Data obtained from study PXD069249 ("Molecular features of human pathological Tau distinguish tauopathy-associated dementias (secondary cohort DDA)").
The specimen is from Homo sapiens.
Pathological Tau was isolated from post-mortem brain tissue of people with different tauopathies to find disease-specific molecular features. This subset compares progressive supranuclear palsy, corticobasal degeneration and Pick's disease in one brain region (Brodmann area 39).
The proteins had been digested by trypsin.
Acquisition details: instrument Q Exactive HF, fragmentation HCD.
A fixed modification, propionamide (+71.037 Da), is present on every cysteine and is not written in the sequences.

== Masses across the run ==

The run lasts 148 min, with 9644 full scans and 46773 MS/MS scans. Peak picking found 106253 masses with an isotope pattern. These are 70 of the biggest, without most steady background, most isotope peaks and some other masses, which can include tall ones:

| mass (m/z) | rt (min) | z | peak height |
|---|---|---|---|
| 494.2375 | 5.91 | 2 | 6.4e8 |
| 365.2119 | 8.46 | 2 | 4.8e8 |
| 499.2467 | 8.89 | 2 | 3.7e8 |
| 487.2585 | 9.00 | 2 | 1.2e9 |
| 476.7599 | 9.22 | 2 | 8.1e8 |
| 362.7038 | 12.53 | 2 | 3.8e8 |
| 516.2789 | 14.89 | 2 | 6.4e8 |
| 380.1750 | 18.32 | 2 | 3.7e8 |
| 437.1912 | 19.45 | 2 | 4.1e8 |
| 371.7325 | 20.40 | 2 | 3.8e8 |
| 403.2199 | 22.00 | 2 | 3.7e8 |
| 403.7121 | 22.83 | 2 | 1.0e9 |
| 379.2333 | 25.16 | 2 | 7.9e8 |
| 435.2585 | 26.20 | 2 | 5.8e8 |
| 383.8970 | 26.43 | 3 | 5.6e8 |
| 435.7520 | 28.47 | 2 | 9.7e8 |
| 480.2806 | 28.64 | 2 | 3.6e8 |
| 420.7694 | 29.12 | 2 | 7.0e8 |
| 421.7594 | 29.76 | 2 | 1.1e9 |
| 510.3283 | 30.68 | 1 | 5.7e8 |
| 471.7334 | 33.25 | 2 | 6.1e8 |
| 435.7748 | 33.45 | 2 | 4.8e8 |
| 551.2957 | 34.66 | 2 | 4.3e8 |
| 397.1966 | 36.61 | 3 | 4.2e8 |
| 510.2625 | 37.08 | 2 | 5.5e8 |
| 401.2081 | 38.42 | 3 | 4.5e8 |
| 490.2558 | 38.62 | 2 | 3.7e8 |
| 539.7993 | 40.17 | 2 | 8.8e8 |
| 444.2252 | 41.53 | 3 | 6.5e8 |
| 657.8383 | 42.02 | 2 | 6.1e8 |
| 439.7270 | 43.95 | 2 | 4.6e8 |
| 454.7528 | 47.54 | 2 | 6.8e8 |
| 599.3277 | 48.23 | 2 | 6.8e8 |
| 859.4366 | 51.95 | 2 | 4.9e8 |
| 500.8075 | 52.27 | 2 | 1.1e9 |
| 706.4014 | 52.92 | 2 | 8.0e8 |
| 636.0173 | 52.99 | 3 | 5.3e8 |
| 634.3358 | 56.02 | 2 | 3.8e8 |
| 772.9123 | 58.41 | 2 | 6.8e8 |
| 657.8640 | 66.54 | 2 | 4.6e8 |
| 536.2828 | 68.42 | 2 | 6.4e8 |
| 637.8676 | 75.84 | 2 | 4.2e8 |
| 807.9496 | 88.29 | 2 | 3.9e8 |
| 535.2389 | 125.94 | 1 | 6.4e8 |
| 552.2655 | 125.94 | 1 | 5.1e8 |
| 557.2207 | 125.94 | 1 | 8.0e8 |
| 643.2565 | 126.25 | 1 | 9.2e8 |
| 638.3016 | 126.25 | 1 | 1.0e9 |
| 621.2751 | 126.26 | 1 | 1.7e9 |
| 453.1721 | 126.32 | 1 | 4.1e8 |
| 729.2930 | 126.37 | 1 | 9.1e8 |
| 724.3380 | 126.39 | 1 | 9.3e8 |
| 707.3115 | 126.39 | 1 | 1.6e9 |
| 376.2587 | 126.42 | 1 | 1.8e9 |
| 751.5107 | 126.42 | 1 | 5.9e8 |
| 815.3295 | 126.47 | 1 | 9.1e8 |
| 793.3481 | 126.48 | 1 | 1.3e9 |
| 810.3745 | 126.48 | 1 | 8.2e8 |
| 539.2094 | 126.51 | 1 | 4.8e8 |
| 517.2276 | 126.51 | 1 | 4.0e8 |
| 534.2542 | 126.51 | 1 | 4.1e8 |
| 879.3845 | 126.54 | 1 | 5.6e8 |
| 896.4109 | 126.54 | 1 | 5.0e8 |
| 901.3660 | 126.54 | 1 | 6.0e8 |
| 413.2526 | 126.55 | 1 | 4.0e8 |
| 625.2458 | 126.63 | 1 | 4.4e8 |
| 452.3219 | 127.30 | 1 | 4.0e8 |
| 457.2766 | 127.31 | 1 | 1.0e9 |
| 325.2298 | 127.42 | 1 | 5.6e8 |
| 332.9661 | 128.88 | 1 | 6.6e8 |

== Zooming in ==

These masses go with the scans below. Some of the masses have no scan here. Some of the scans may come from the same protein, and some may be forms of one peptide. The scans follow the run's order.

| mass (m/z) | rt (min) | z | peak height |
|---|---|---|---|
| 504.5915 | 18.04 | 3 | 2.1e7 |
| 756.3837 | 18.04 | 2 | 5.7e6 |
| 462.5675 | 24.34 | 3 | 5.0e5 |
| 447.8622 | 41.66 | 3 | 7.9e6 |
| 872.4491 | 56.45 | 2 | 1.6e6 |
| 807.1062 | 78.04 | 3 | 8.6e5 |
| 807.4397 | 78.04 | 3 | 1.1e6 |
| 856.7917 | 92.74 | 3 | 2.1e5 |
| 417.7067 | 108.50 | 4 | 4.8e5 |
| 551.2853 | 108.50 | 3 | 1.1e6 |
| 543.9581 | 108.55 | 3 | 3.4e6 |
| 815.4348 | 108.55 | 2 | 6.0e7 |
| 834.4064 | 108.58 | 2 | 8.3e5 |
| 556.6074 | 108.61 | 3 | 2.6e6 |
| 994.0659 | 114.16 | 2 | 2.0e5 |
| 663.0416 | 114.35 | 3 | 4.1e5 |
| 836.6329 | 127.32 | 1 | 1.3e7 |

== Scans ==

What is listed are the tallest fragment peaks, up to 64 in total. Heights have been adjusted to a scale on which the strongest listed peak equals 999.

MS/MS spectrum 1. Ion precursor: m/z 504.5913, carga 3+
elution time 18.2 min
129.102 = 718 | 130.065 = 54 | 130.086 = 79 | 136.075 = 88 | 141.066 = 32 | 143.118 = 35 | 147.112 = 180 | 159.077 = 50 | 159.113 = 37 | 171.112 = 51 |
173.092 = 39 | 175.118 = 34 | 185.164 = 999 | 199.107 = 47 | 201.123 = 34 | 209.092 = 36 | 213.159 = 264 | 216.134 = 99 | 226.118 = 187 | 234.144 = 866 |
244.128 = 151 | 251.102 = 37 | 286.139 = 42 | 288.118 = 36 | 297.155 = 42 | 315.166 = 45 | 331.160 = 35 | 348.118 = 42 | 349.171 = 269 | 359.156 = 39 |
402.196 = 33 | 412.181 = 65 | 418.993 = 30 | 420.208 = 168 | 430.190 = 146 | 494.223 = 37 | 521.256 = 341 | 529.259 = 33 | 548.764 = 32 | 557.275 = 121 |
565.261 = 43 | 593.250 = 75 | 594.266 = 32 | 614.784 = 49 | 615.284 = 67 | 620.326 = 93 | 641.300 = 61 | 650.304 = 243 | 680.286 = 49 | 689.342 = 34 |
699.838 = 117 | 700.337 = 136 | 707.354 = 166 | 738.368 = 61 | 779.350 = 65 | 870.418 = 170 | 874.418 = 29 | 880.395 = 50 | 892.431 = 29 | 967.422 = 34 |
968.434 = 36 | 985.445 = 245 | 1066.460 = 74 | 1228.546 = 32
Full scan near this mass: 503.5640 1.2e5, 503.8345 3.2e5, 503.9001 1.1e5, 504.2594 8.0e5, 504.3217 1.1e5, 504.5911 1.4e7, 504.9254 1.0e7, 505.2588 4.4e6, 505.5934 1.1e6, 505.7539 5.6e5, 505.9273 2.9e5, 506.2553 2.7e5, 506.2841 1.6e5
Ion assignments: {"147.112": "y1 +K", "234.144": "y2 +S", "349.171": "y3 +N[+0.9840]", "420.208": "y4 +A", "521.256": "y5 +T", "620.326": "y6 +V", "707.354": "y7 +S", "870.418": "y8 +Y", "985.445": "y9 +D", "557.275": "y10^2 +K", "614.784": "y11^2 +D", "650.304": "y12^2 +A", "699.838": "y13^2 +V", "213.159": "b2 +IV", "892.431": "b8", "129.102": "y1-18", "130.086": "y1-17", "216.134": "y2-18", "331.160": "y3-18", "402.196": "y4-18", "689.342": "y7-18", "548.764": "y10-17^2", "641.300": "y12-18^2", "185.164": "a2", "143.118": "VA-28 internal", "171.112": "VA internal", "173.092": "TA internal", "201.123": "VT internal", "244.128": "DK internal", "251.102": "YS internal", "286.139": "VAD internal", "288.118": "TAN[+0.9840] internal", "315.166": "ADK internal", "359.156": "DKD internal", "430.190": "ADKD internal", "494.223": "KDYS internal", "136.075": "imm(Y)", "615.284": "y11^2 13C", "700.337": "y13^2 13C"}
Sequences that fit:
1. IVADKDYSVTAN[+0.9840]SK | firm, 99%

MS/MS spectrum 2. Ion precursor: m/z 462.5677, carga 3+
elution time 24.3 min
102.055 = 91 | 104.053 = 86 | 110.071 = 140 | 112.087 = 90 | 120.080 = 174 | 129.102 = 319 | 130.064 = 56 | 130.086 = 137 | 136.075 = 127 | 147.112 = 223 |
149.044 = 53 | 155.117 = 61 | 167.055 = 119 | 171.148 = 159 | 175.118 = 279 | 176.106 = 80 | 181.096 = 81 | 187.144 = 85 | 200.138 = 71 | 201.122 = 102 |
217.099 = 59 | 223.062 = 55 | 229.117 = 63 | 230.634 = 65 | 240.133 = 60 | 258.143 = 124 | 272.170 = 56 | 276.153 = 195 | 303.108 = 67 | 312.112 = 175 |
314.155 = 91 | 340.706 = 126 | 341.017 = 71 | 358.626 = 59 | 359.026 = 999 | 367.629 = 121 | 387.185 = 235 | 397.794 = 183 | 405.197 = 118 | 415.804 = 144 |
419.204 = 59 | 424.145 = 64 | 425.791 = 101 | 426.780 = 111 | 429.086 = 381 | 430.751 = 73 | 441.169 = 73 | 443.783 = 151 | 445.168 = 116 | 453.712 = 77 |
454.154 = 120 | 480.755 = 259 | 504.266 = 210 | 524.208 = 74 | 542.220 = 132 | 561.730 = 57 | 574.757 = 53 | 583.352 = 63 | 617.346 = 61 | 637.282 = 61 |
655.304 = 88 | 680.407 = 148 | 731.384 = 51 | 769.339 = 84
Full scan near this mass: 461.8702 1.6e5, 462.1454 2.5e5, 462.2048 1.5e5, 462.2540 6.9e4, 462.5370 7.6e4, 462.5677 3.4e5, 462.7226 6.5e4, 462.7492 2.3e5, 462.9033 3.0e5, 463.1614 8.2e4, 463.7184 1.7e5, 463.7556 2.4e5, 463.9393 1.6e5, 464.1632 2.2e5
Ion assignments: {"147.112": "y1 +K", "276.153": "y2 +E", "405.197": "y3 +E", "504.266": "y4 +V", "617.346": "y5 +I", "731.384": "y6 +N", "441.169": "b4", "542.220": "b5 +T", "655.304": "b6 +L", "769.339": "b7 +N", "129.102": "y1-18", "130.086": "y1-17", "258.143": "y2-18", "387.185": "y3-18", "524.208": "b5-18", "637.282": "b6-18", "102.055": "imm(E)", "110.071": "imm(H)"}
Sequences that fit:
1. SSHETLNIVEEK | firm, 99%

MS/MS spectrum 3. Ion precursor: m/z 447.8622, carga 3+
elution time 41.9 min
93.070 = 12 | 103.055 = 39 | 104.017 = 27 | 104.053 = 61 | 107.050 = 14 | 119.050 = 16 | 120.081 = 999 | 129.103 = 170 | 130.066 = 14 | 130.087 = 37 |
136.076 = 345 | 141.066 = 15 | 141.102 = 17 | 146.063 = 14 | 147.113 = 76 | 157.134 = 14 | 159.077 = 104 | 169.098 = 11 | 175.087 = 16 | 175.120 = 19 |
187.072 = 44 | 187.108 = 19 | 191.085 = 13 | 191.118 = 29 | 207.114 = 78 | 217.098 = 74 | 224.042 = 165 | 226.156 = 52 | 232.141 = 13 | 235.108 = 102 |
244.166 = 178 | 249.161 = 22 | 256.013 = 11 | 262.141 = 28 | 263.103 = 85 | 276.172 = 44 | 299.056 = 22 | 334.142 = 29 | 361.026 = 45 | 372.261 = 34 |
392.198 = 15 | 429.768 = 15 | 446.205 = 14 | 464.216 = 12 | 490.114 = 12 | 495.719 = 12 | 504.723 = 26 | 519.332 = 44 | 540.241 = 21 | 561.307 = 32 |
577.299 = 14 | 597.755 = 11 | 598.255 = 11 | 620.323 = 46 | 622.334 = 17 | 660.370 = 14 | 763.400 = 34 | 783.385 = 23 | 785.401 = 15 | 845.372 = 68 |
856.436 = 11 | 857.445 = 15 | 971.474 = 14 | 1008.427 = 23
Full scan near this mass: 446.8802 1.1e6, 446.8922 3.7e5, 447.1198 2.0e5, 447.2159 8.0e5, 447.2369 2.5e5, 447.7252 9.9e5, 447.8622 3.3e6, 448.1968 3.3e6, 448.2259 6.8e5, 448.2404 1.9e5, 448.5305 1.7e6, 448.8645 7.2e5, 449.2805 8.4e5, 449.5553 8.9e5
Ion assignments: no ion series assigned
Sequences that fit: no reliable match

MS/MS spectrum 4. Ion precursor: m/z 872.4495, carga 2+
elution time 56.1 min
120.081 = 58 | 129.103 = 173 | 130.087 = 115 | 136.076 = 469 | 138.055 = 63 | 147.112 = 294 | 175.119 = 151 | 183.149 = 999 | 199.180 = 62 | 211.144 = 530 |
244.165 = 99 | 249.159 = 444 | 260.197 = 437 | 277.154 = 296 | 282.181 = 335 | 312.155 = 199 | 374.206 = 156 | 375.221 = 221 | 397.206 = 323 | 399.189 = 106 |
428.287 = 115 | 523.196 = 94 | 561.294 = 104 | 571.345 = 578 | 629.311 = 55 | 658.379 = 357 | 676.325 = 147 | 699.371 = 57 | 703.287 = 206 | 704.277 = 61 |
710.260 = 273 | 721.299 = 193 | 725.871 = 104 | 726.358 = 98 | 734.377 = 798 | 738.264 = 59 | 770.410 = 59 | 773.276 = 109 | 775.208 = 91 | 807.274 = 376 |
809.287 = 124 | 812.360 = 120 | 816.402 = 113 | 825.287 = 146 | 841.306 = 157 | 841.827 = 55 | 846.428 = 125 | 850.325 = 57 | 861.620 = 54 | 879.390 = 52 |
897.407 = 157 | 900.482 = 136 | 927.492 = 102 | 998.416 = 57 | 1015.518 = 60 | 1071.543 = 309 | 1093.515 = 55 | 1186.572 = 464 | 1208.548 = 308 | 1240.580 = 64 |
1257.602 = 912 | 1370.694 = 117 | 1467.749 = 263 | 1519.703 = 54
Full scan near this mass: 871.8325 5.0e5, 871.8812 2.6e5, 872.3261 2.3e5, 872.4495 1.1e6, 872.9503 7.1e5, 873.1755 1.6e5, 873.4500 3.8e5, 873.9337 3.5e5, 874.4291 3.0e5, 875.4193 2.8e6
Ion assignments: {"147.112": "y1 +K", "260.197": "y2 +I", "375.221": "y3 +D", "571.345": "y5 +PV", "658.379": "y6 +S", "900.482": "y8 +NQ", "1071.543": "y10 +GN", "1186.572": "y11 +N[+0.9840]", "1257.602": "y12 +A", "629.311": "y12^2", "1370.694": "y13 +I", "1467.749": "y14 +P", "734.377": "y14^2", "277.154": "b2 +LY", "374.206": "b3 +P", "129.103": "y1-18", "130.087": "y1-17", "1240.580": "y12-17", "725.871": "y14-17^2", "249.159": "a2", "183.149": "PI-28 internal", "211.144": "PI internal", "282.181": "PIA internal", "312.155": "PVD internal", "397.206": "PIAN[+0.9840] internal", "399.189": "SPVD internal", "136.076": "imm(Y)"}
Sequences that fit:
1. LYPIAN[+0.9840]GNNQSPVDIK | firm, 98%

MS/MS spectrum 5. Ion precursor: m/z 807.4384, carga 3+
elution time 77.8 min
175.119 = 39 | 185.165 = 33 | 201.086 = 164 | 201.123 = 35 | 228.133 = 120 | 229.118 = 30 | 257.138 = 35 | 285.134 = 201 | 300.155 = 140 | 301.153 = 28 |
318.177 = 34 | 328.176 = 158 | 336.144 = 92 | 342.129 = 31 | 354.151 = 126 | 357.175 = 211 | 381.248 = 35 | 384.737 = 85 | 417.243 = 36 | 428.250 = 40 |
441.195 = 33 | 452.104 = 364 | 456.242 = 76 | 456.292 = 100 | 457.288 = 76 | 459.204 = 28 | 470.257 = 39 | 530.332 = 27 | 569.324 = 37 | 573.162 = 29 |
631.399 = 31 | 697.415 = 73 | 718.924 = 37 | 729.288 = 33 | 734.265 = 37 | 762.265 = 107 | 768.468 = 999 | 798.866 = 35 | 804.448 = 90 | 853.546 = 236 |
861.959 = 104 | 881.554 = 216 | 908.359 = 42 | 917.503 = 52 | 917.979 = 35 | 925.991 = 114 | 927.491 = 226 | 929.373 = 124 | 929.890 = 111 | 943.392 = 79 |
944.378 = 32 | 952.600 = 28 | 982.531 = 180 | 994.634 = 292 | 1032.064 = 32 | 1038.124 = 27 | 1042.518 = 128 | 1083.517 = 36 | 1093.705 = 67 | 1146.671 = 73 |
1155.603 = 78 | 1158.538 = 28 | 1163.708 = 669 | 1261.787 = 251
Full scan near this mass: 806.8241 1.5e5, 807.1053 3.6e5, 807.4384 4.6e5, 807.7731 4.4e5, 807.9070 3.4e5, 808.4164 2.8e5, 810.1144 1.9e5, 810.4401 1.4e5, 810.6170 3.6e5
Ion assignments: {"175.119": "y1 +R", "456.292": "y4 +PLA", "768.468": "y7 +PSK", "384.737": "y7^2", "881.554": "y8 +I", "994.634": "y9 +L", "1093.705": "y10 +V", "1261.787": "y12 +PA", "631.399": "y12^2", "804.448": "y15^2 +GDC", "861.959": "y16^2 +D", "925.991": "y17^2 +Q", "982.531": "y18^2 +L", "1032.064": "y19^2 +V", "228.133": "b3 +GVA", "357.175": "b4 +E", "456.242": "b5 +V", "569.324": "b6 +L", "428.250": "a5", "201.086": "AE internal", "201.123": "EV-28 internal", "229.118": "EV internal", "300.155": "VAE internal", "381.248": "PAVL internal", "470.257": "EVLQ internal"}
Sequences that fit:
1. GVAEVLQDGDCPAVLIPSKPLAR with an M+1 precursor | firm, 99%

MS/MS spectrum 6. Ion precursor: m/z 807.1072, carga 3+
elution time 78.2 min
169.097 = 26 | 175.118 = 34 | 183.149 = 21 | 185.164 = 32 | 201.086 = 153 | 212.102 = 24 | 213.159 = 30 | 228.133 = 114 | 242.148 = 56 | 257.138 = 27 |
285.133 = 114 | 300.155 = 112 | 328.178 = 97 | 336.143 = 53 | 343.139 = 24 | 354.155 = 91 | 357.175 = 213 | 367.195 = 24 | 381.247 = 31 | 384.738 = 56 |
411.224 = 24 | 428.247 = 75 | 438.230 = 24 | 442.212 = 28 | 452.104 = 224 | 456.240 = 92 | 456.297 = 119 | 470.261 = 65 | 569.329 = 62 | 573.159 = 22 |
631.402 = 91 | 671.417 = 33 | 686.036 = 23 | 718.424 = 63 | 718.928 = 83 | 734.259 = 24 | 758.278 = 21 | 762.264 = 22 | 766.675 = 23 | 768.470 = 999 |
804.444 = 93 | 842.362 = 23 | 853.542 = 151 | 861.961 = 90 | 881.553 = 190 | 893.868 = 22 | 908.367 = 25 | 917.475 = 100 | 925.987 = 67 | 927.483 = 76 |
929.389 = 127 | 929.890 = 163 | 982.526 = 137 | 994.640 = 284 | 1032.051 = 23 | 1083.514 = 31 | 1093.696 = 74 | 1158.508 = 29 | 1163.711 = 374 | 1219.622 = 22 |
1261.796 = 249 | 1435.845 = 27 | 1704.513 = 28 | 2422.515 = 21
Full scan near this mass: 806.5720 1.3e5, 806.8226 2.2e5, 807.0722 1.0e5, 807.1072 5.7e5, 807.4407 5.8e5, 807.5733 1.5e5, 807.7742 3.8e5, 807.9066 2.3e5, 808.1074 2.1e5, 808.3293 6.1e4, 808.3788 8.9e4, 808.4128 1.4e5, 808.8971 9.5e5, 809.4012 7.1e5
Ion assignments: {"175.118": "y1 +R", "456.297": "y4 +PLA", "671.417": "y6 +SK", "768.470": "y7 +P", "384.738": "y7^2", "881.553": "y8 +I", "994.640": "y9 +L", "1093.696": "y10 +V", "1261.796": "y12 +PA", "631.402": "y12^2", "1435.845": "y13 +C", "718.424": "y13^2", "804.444": "y15^2 +GD", "861.961": "y16^2 +D", "925.987": "y17^2 +Q", "1032.051": "y19^2 +VL", "228.133": "b3 +GVA", "357.175": "b4 +E", "456.240": "b5 +V", "569.329": "b6 +L", "1158.508": "b11", "917.475": "y17-17^2", "438.230": "b5-18", "428.247": "a5", "169.097": "PA internal", "185.164": "VL-28 internal", "201.086": "AE internal", "213.159": "VL internal", "242.148": "LQ internal", "300.155": "VAE internal", "343.139": "CPA internal", "381.247": "PAVL internal", "442.212": "CPAV internal", "470.261": "EVLQ internal", "718.928": "y13^2 13C"}
Sequences that fit:
1. GVAEVLQDGDCPAVLIPSKPLAR | firm, 99%

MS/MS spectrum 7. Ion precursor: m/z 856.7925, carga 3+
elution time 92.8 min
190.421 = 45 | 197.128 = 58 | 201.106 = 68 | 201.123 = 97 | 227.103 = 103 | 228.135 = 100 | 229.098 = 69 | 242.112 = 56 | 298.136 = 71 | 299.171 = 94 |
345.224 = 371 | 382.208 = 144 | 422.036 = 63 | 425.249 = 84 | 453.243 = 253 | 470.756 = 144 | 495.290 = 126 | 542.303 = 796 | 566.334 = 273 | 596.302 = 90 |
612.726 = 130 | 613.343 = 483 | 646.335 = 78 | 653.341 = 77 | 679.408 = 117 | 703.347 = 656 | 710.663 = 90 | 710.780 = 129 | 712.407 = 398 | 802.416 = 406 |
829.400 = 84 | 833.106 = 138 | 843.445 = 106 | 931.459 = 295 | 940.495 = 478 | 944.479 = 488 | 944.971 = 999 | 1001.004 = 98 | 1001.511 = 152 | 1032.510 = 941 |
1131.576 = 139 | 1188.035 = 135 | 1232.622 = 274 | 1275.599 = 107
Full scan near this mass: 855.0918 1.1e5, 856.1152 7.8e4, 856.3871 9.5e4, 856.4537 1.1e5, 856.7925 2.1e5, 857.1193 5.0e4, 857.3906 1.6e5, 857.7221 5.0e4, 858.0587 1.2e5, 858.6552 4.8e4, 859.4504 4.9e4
Ion assignments: {"1032.510": "y8", "944.479": "y17^2", "1001.004": "y18^2 +L", "453.243": "b6", "566.334": "b7 +I", "679.408": "b8 +L", "425.249": "a6", "228.135": "GGL internal", "242.112": "PGS internal", "382.208": "PGGGL internal", "495.290": "PGGGLI internal", "1001.511": "y18^2 13C"}
Sequences that fit:
1. APGGGLILPGSLTASLECVKEETPR with an M+2 precursor | tentative, 60%

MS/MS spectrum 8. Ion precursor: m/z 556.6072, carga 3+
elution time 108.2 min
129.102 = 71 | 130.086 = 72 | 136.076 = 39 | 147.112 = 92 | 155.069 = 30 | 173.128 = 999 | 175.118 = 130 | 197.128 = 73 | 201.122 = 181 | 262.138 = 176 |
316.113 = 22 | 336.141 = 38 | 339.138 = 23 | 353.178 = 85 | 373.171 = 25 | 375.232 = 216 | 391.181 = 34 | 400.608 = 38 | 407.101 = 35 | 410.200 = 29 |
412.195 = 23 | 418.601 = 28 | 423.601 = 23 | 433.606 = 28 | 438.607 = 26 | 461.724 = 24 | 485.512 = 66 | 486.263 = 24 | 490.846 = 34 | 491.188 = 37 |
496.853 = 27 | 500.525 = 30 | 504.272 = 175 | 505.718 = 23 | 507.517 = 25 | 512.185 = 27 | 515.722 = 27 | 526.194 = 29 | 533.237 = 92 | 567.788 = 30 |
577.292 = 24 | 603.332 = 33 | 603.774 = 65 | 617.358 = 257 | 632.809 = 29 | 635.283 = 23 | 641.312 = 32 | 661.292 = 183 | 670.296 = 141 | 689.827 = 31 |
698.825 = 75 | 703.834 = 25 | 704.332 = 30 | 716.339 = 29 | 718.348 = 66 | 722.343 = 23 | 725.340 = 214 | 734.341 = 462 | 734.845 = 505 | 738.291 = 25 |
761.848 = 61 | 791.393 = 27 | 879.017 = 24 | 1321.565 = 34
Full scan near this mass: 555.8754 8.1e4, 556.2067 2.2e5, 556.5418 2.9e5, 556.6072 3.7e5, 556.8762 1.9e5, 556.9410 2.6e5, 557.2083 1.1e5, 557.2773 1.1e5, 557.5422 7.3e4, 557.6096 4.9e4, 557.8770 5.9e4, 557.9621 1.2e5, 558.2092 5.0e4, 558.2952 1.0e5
Ion assignments: {"147.112": "y1 +K", "262.138": "y2 +D", "391.181": "y3 +E", "603.332": "y5 +VL", "641.312": "y11^2", "698.825": "y12^2 +D", "734.341": "y13^2 +A", "201.122": "b2 +SL", "738.291": "b7", "129.102": "y1-18", "130.086": "y1-17", "373.171": "y3-18", "689.827": "y12-18^2", "725.340": "y13-18^2", "173.128": "a2", "734.845": "y13^2 13C"}
Sequences that fit:
1. SLADELALVDVLEDK plus a calcium ion in place of two protons (+37.947 Da), site not determined | good, 90%

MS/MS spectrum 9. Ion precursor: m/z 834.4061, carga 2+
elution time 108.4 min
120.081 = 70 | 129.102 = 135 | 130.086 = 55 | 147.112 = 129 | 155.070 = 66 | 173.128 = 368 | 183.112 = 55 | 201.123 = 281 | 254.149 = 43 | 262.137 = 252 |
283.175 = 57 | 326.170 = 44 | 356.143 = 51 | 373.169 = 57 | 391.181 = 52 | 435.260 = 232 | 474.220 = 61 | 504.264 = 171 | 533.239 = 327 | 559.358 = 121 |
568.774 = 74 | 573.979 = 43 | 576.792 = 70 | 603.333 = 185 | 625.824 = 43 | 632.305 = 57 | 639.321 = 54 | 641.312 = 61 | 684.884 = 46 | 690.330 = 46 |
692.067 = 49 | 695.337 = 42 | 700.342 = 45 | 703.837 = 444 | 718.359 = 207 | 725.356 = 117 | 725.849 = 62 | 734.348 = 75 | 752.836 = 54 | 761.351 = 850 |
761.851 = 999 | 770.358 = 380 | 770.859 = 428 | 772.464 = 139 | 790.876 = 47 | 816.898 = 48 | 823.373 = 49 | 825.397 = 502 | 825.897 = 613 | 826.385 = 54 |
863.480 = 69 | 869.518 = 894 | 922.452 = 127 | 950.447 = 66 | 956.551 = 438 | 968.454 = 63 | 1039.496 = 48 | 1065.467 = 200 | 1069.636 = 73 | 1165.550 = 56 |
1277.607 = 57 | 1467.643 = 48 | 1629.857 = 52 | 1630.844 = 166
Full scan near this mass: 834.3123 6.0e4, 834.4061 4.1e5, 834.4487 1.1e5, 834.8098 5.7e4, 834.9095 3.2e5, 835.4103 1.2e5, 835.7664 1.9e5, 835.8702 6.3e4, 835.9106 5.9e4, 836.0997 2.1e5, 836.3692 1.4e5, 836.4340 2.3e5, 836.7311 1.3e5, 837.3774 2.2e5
The same neutral mass as scan 8, in a different charge state and at about the same time. A modification may sit on another residue here, which would move the fragments between the two sites. The peaks in common include scan 8's b2, y1, y2, y3, y5, y11^2 and y13^2.
Ion assignments: {"147.112": "y1 +K", "262.137": "y2 +D", "391.181": "y3 +E", "504.264": "y4 +L", "603.333": "y5 +V", "968.454": "y8 +LVD[+37.9469]", "1039.496": "y9 +A", "576.792": "y10^2 +L", "641.312": "y11^2 +E", "734.348": "y13^2 +AD", "790.876": "y14^2 +L", "201.123": "b2 +SL", "700.342": "b7", "1065.467": "b10 +LVD[+37.9469]", "1277.607": "b12 +VL", "129.102": "y1-18", "130.086": "y1-17", "373.169": "y3-18", "950.447": "y8-18", "632.305": "y11-18^2", "183.112": "b2-18", "254.149": "b3-18", "173.128": "a2", "825.397": "parent-18^2", "825.897": "parent-17^2"}
Sequences that fit:
1. SLADELALVDVLEDK plus a calcium ion in place of two protons (+37.947 Da), site not determined | good, 90%

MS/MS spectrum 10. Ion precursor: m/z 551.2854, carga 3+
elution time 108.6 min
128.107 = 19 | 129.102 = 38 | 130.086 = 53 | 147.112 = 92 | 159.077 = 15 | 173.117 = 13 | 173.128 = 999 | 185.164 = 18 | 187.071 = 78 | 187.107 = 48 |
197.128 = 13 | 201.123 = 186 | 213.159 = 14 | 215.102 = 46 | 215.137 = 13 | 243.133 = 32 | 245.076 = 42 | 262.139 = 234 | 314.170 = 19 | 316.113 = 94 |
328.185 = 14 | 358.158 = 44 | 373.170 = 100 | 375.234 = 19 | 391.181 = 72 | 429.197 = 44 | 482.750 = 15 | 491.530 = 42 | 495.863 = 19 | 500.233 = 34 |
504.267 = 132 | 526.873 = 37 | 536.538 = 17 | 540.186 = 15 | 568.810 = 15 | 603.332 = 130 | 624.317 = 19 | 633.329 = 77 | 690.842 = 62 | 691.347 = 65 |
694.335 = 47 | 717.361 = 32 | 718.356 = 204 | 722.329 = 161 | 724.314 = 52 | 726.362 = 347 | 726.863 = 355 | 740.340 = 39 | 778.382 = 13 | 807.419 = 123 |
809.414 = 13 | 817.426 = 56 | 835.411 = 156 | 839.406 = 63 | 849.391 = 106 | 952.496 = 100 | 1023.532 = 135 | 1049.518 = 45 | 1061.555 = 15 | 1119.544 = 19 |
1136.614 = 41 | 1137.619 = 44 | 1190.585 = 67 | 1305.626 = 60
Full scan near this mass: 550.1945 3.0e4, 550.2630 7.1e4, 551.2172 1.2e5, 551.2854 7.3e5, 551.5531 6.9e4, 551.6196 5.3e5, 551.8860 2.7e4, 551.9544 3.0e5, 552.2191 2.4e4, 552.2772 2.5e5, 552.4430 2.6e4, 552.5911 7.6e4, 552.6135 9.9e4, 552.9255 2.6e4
Ion assignments: no ion series assigned
Sequences that fit: not identified

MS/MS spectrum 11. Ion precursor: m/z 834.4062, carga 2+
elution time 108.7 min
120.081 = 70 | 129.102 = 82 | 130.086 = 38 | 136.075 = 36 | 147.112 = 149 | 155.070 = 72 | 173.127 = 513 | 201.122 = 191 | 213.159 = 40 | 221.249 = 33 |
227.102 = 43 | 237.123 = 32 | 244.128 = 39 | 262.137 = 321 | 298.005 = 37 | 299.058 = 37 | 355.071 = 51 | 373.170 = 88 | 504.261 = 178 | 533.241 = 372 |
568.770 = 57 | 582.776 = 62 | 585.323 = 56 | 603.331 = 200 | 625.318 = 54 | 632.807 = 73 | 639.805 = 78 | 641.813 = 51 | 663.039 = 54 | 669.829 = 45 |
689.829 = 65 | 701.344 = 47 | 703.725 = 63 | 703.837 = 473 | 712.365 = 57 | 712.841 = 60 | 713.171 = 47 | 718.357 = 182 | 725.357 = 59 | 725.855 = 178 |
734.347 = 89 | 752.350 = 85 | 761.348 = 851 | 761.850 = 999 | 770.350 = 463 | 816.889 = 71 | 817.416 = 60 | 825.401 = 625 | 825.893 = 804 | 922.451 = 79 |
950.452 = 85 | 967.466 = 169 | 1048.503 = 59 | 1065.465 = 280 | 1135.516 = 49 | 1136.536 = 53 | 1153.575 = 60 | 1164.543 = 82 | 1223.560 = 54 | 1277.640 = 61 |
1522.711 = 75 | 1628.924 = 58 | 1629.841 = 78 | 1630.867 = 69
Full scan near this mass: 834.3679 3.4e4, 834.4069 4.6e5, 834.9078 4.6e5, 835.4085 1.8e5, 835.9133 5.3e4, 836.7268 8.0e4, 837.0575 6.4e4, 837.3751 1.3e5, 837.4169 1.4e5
The same precursor as scan 9 and at about the same time. A modification may sit on another residue here, which would move the fragments between the two sites. The peaks in common include scan 9's b2, b10, y1, y2, y4, y5 and y13^2.
Ion assignments: {"147.112": "y1 +K", "262.137": "y2 +D", "504.261": "y4 +LE", "603.331": "y5 +V", "718.357": "y6 +D", "817.416": "y7 +V", "734.347": "y13^2", "201.122": "b2 +SL", "950.452": "b9", "1065.465": "b10 +D", "1164.543": "b11 +V", "1277.640": "b12 +L", "129.102": "y1-18", "130.086": "y1-17", "244.128": "y2-18", "373.170": "y3-18", "585.323": "y5-18", "701.344": "y6-17", "689.829": "y12-18^2", "725.357": "y13-18^2", "173.127": "a2", "922.451": "a9", "825.401": "parent-18^2", "825.893": "parent-17^2", "213.159": "LV internal"}
Sequences that fit:
1. SLADELALVDVLEDK with a calcium ion in place of two protons (+37.947 Da) (unlocalised) | good, 90%

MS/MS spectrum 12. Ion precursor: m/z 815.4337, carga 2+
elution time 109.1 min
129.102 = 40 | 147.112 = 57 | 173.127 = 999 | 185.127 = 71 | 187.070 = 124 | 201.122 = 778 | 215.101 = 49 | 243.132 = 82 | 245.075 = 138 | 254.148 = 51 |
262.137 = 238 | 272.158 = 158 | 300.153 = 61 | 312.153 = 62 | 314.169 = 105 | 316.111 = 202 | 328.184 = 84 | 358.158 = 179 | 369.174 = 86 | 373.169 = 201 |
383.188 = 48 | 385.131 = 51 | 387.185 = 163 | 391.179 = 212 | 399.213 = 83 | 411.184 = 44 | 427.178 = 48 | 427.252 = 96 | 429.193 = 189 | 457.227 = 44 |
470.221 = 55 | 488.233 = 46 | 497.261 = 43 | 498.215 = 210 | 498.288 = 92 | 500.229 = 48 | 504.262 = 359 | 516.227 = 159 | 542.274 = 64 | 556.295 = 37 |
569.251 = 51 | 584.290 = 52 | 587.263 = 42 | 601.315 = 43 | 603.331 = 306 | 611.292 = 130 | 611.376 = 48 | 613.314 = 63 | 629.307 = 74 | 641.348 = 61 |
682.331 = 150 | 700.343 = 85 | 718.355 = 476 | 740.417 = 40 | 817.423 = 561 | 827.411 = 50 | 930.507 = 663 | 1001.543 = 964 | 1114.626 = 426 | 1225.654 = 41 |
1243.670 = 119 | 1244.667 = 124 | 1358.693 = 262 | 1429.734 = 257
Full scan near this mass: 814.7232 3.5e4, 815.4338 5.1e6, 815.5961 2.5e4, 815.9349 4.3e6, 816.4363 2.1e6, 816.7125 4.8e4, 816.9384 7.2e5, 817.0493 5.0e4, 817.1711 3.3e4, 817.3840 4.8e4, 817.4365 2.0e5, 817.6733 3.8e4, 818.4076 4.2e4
Compared with scan 9, the neutral mass is about 37.94 Da lighter. Shared peaks include scan 9's b2, b7, y1, y2, y3, y4 and y5. Shifted by that mass: scan 9's y8 to 930.507, y9 to 1001.543.
Ion assignments: {"147.112": "y1 +K", "262.137": "y2 +D", "391.179": "y3 +E", "504.262": "y4 +L", "603.331": "y5 +V", "718.355": "y6 +D", "817.423": "y7 +V", "930.507": "y8 +L", "1001.543": "y9 +A", "1114.626": "y10 +L", "1243.670": "y11 +E", "1358.693": "y12 +D", "1429.734": "y13 +A", "201.122": "b2 +SL", "272.158": "b3 +A", "387.185": "b4 +D", "516.227": "b5 +E", "629.307": "b6 +L", "700.343": "b7 +A", "129.102": "y1-18", "373.169": "y3-18", "1225.654": "y11-18", "254.148": "b3-18", "369.174": "b4-18", "498.215": "b5-18", "682.331": "b7-18", "173.127": "a2", "488.233": "a5", "601.315": "a6", "185.127": "LA internal", "187.070": "AD internal", "215.101": "VD internal", "243.132": "EL internal", "245.075": "DE internal", "300.153": "LAD internal", "314.169": "ELA internal", "316.111": "ADE internal", "328.184": "LVD internal", "358.158": "DEL internal", "427.252": "ELAL internal", "429.193": "LADE internal", "457.227": "DVLE internal", "1244.667": "y11 13C"}
Sequences that fit:
1. SLADELALVDVLEDK | firm, 99%

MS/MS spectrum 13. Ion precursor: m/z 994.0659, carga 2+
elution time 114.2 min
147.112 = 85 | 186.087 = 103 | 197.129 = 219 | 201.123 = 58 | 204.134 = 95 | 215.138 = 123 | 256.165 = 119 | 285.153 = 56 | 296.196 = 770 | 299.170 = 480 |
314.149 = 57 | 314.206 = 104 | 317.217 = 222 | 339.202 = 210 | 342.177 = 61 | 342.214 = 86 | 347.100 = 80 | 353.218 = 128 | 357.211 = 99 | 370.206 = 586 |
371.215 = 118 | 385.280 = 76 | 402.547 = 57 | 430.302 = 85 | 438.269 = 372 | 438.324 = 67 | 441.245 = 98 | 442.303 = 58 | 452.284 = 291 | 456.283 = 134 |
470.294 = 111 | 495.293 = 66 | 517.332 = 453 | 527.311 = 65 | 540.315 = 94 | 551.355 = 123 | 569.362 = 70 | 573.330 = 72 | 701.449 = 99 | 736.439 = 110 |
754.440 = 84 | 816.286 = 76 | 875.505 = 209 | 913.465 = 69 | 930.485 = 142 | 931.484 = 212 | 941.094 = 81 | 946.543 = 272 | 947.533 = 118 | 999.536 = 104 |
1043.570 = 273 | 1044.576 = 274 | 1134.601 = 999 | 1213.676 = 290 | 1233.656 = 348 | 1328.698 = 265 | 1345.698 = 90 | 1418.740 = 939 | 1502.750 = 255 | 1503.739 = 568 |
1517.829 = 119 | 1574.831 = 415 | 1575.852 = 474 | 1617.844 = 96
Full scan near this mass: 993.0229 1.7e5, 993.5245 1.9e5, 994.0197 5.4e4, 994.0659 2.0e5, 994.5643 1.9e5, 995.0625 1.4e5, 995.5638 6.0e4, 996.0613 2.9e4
Ion assignments: {"147.112": "y1 +K", "204.134": "y2 +G", "317.217": "y3 +L", "430.302": "y4 +I", "517.332": "y5 +S", "701.449": "y7 +AI", "875.505": "y8 +C", "946.543": "y9 +A", "1134.601": "y11 +GM", "1233.656": "y12 +V", "1418.740": "y14 +GQ", "1517.829": "y15 +V", "1574.831": "y16 +G", "215.138": "b2 +IT", "314.206": "b3 +V", "470.294": "b5 +VG", "569.362": "b6 +V", "754.440": "b8 +GQ", "197.129": "b2-18", "296.196": "b3-18", "452.284": "b5-18", "551.355": "b6-18", "736.439": "b8-18", "442.303": "a5", "186.087": "GQ internal", "201.123": "TV internal", "256.165": "VVG internal", "285.153": "VGQ internal", "342.177": "GVGQ internal", "357.211": "TVVG internal"}
Sequences that fit:
1. ITVVGVGQVGMACAISILGK | good, 90%
Apparently also in the isolation window: ALNALCDGLIDELNQALK (2+), giving b3 299.170, b4 370.206, y5 573.330, y8 930.485, y9 1043.570, y11 1213.676, y12 1328.698, y13 1502.750

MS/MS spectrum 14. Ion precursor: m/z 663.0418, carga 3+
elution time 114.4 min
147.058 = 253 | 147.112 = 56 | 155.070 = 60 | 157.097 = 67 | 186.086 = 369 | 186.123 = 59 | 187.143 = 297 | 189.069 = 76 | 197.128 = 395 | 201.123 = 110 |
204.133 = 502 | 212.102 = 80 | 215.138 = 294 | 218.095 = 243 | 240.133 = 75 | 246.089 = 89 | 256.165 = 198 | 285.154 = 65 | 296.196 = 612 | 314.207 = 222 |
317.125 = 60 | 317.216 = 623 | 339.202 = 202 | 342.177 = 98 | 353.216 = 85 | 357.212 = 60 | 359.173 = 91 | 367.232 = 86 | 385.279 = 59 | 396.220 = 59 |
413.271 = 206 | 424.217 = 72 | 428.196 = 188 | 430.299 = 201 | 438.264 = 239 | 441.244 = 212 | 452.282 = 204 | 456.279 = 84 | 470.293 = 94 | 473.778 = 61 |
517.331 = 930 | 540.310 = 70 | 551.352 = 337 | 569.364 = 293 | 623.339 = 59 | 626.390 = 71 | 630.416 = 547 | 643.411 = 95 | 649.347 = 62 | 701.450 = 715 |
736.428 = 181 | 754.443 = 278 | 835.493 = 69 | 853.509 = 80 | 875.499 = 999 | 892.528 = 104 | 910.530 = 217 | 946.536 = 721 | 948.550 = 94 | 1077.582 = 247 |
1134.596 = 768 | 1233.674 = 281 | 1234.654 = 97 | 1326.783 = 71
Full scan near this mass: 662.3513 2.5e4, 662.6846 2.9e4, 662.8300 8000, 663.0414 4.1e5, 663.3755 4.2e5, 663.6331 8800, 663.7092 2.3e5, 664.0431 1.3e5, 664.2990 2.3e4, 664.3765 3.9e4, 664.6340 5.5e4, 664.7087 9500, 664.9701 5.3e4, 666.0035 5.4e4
Same neutral mass as scan 13, at another charge and at about the same time. Recurring here: that scan's y3, y4, y5, y7, y8, y9, y11 and y12.
Ion assignments: {"147.112": "y1 +K", "204.133": "y2 +G", "317.216": "y3 +L", "430.299": "y4 +I", "517.331": "y5 +S", "630.416": "y6 +I", "701.450": "y7 +A", "875.499": "y8 +C", "946.536": "y9 +A", "1077.582": "y10 +M", "1134.596": "y11 +G", "1233.674": "y12 +V", "215.138": "b2 +IT", "314.207": "b3 +V", "413.271": "b4 +V", "470.293": "b5 +G", "569.364": "b6 +V", "626.390": "b7 +G", "754.443": "b8 +Q", "853.509": "b9 +V", "910.530": "b10 +G", "186.123": "y2-18", "197.128": "b2-18", "296.196": "b3-18", "452.282": "b5-18", "551.352": "b6-18", "736.428": "b8-18", "835.493": "b9-18", "892.528": "b10-18", "187.143": "a2", "385.279": "a4", "157.097": "VG internal", "186.086": "GQ internal", "189.069": "GM internal", "201.123": "TV internal", "218.095": "AC-28 internal", "246.089": "AC internal", "256.165": "VVG internal", "285.154": "VGQ internal", "317.125": "ACA internal", "342.177": "GVGQ internal", "357.212": "TVVG internal", "359.173": "CAI internal"}
Sequences that fit:
1. ITVVGVGQVGMACAISILGK | firm, 99%

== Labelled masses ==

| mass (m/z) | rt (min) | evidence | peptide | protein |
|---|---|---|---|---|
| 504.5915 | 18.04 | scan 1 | IVADKDYSVTAN[+0.9840]SK | LDHB |
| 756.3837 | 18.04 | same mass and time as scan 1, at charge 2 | IVADKDYSVTAN[+0.9840]SK | LDHB |
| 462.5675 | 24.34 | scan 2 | SSHETLNIVEEK | EPB41L2 |
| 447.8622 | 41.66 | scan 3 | unlabelled | - |
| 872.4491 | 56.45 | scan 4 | LYPIAN[+0.9840]GNNQSPVDIK | CA1 |
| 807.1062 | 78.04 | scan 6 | GVAEVLQDGDCPAVLIPSKPLAR | SLC44A2 |
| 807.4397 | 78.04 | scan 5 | GVAEVLQDGDCPAVLIPSKPLAR with an M+1 precursor | SLC44A2 |
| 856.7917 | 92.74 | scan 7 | APGGGLILPGSLTASLECVKEETPR with an M+2 precursor (uncertain) | AMER2, if the peptide is right |
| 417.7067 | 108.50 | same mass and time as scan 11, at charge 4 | SLADELALVDVLEDK, carrying a calcium ion in place of two protons (+37.947 Da) at an undetermined site | LDHB |
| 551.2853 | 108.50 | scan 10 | unlabelled | - |
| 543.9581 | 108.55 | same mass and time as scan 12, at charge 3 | SLADELALVDVLEDK | LDHB |
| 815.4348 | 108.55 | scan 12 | SLADELALVDVLEDK | LDHB |
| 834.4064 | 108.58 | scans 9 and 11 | SLADELALVDVLEDK with a calcium ion in place of two protons (+37.947 Da) (unlocalised) | LDHB |
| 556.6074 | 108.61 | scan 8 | SLADELALVDVLEDK with a calcium ion in place of two protons (+37.947 Da) (unlocalised) | LDHB |
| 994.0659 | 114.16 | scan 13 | ITVVGVGQVGMACAISILGK | LDHB |
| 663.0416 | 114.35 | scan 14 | ITVVGVGQVGMACAISILGK | LDHB |
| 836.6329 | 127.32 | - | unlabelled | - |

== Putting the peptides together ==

- Scans 1, 8, 9, 11, 12, 13 and 14: 3 peptides of L-lactate dehydrogenase B chain (LDHB, P07195). These scans cover residues 24-58 and 78-91 of its 334 residues.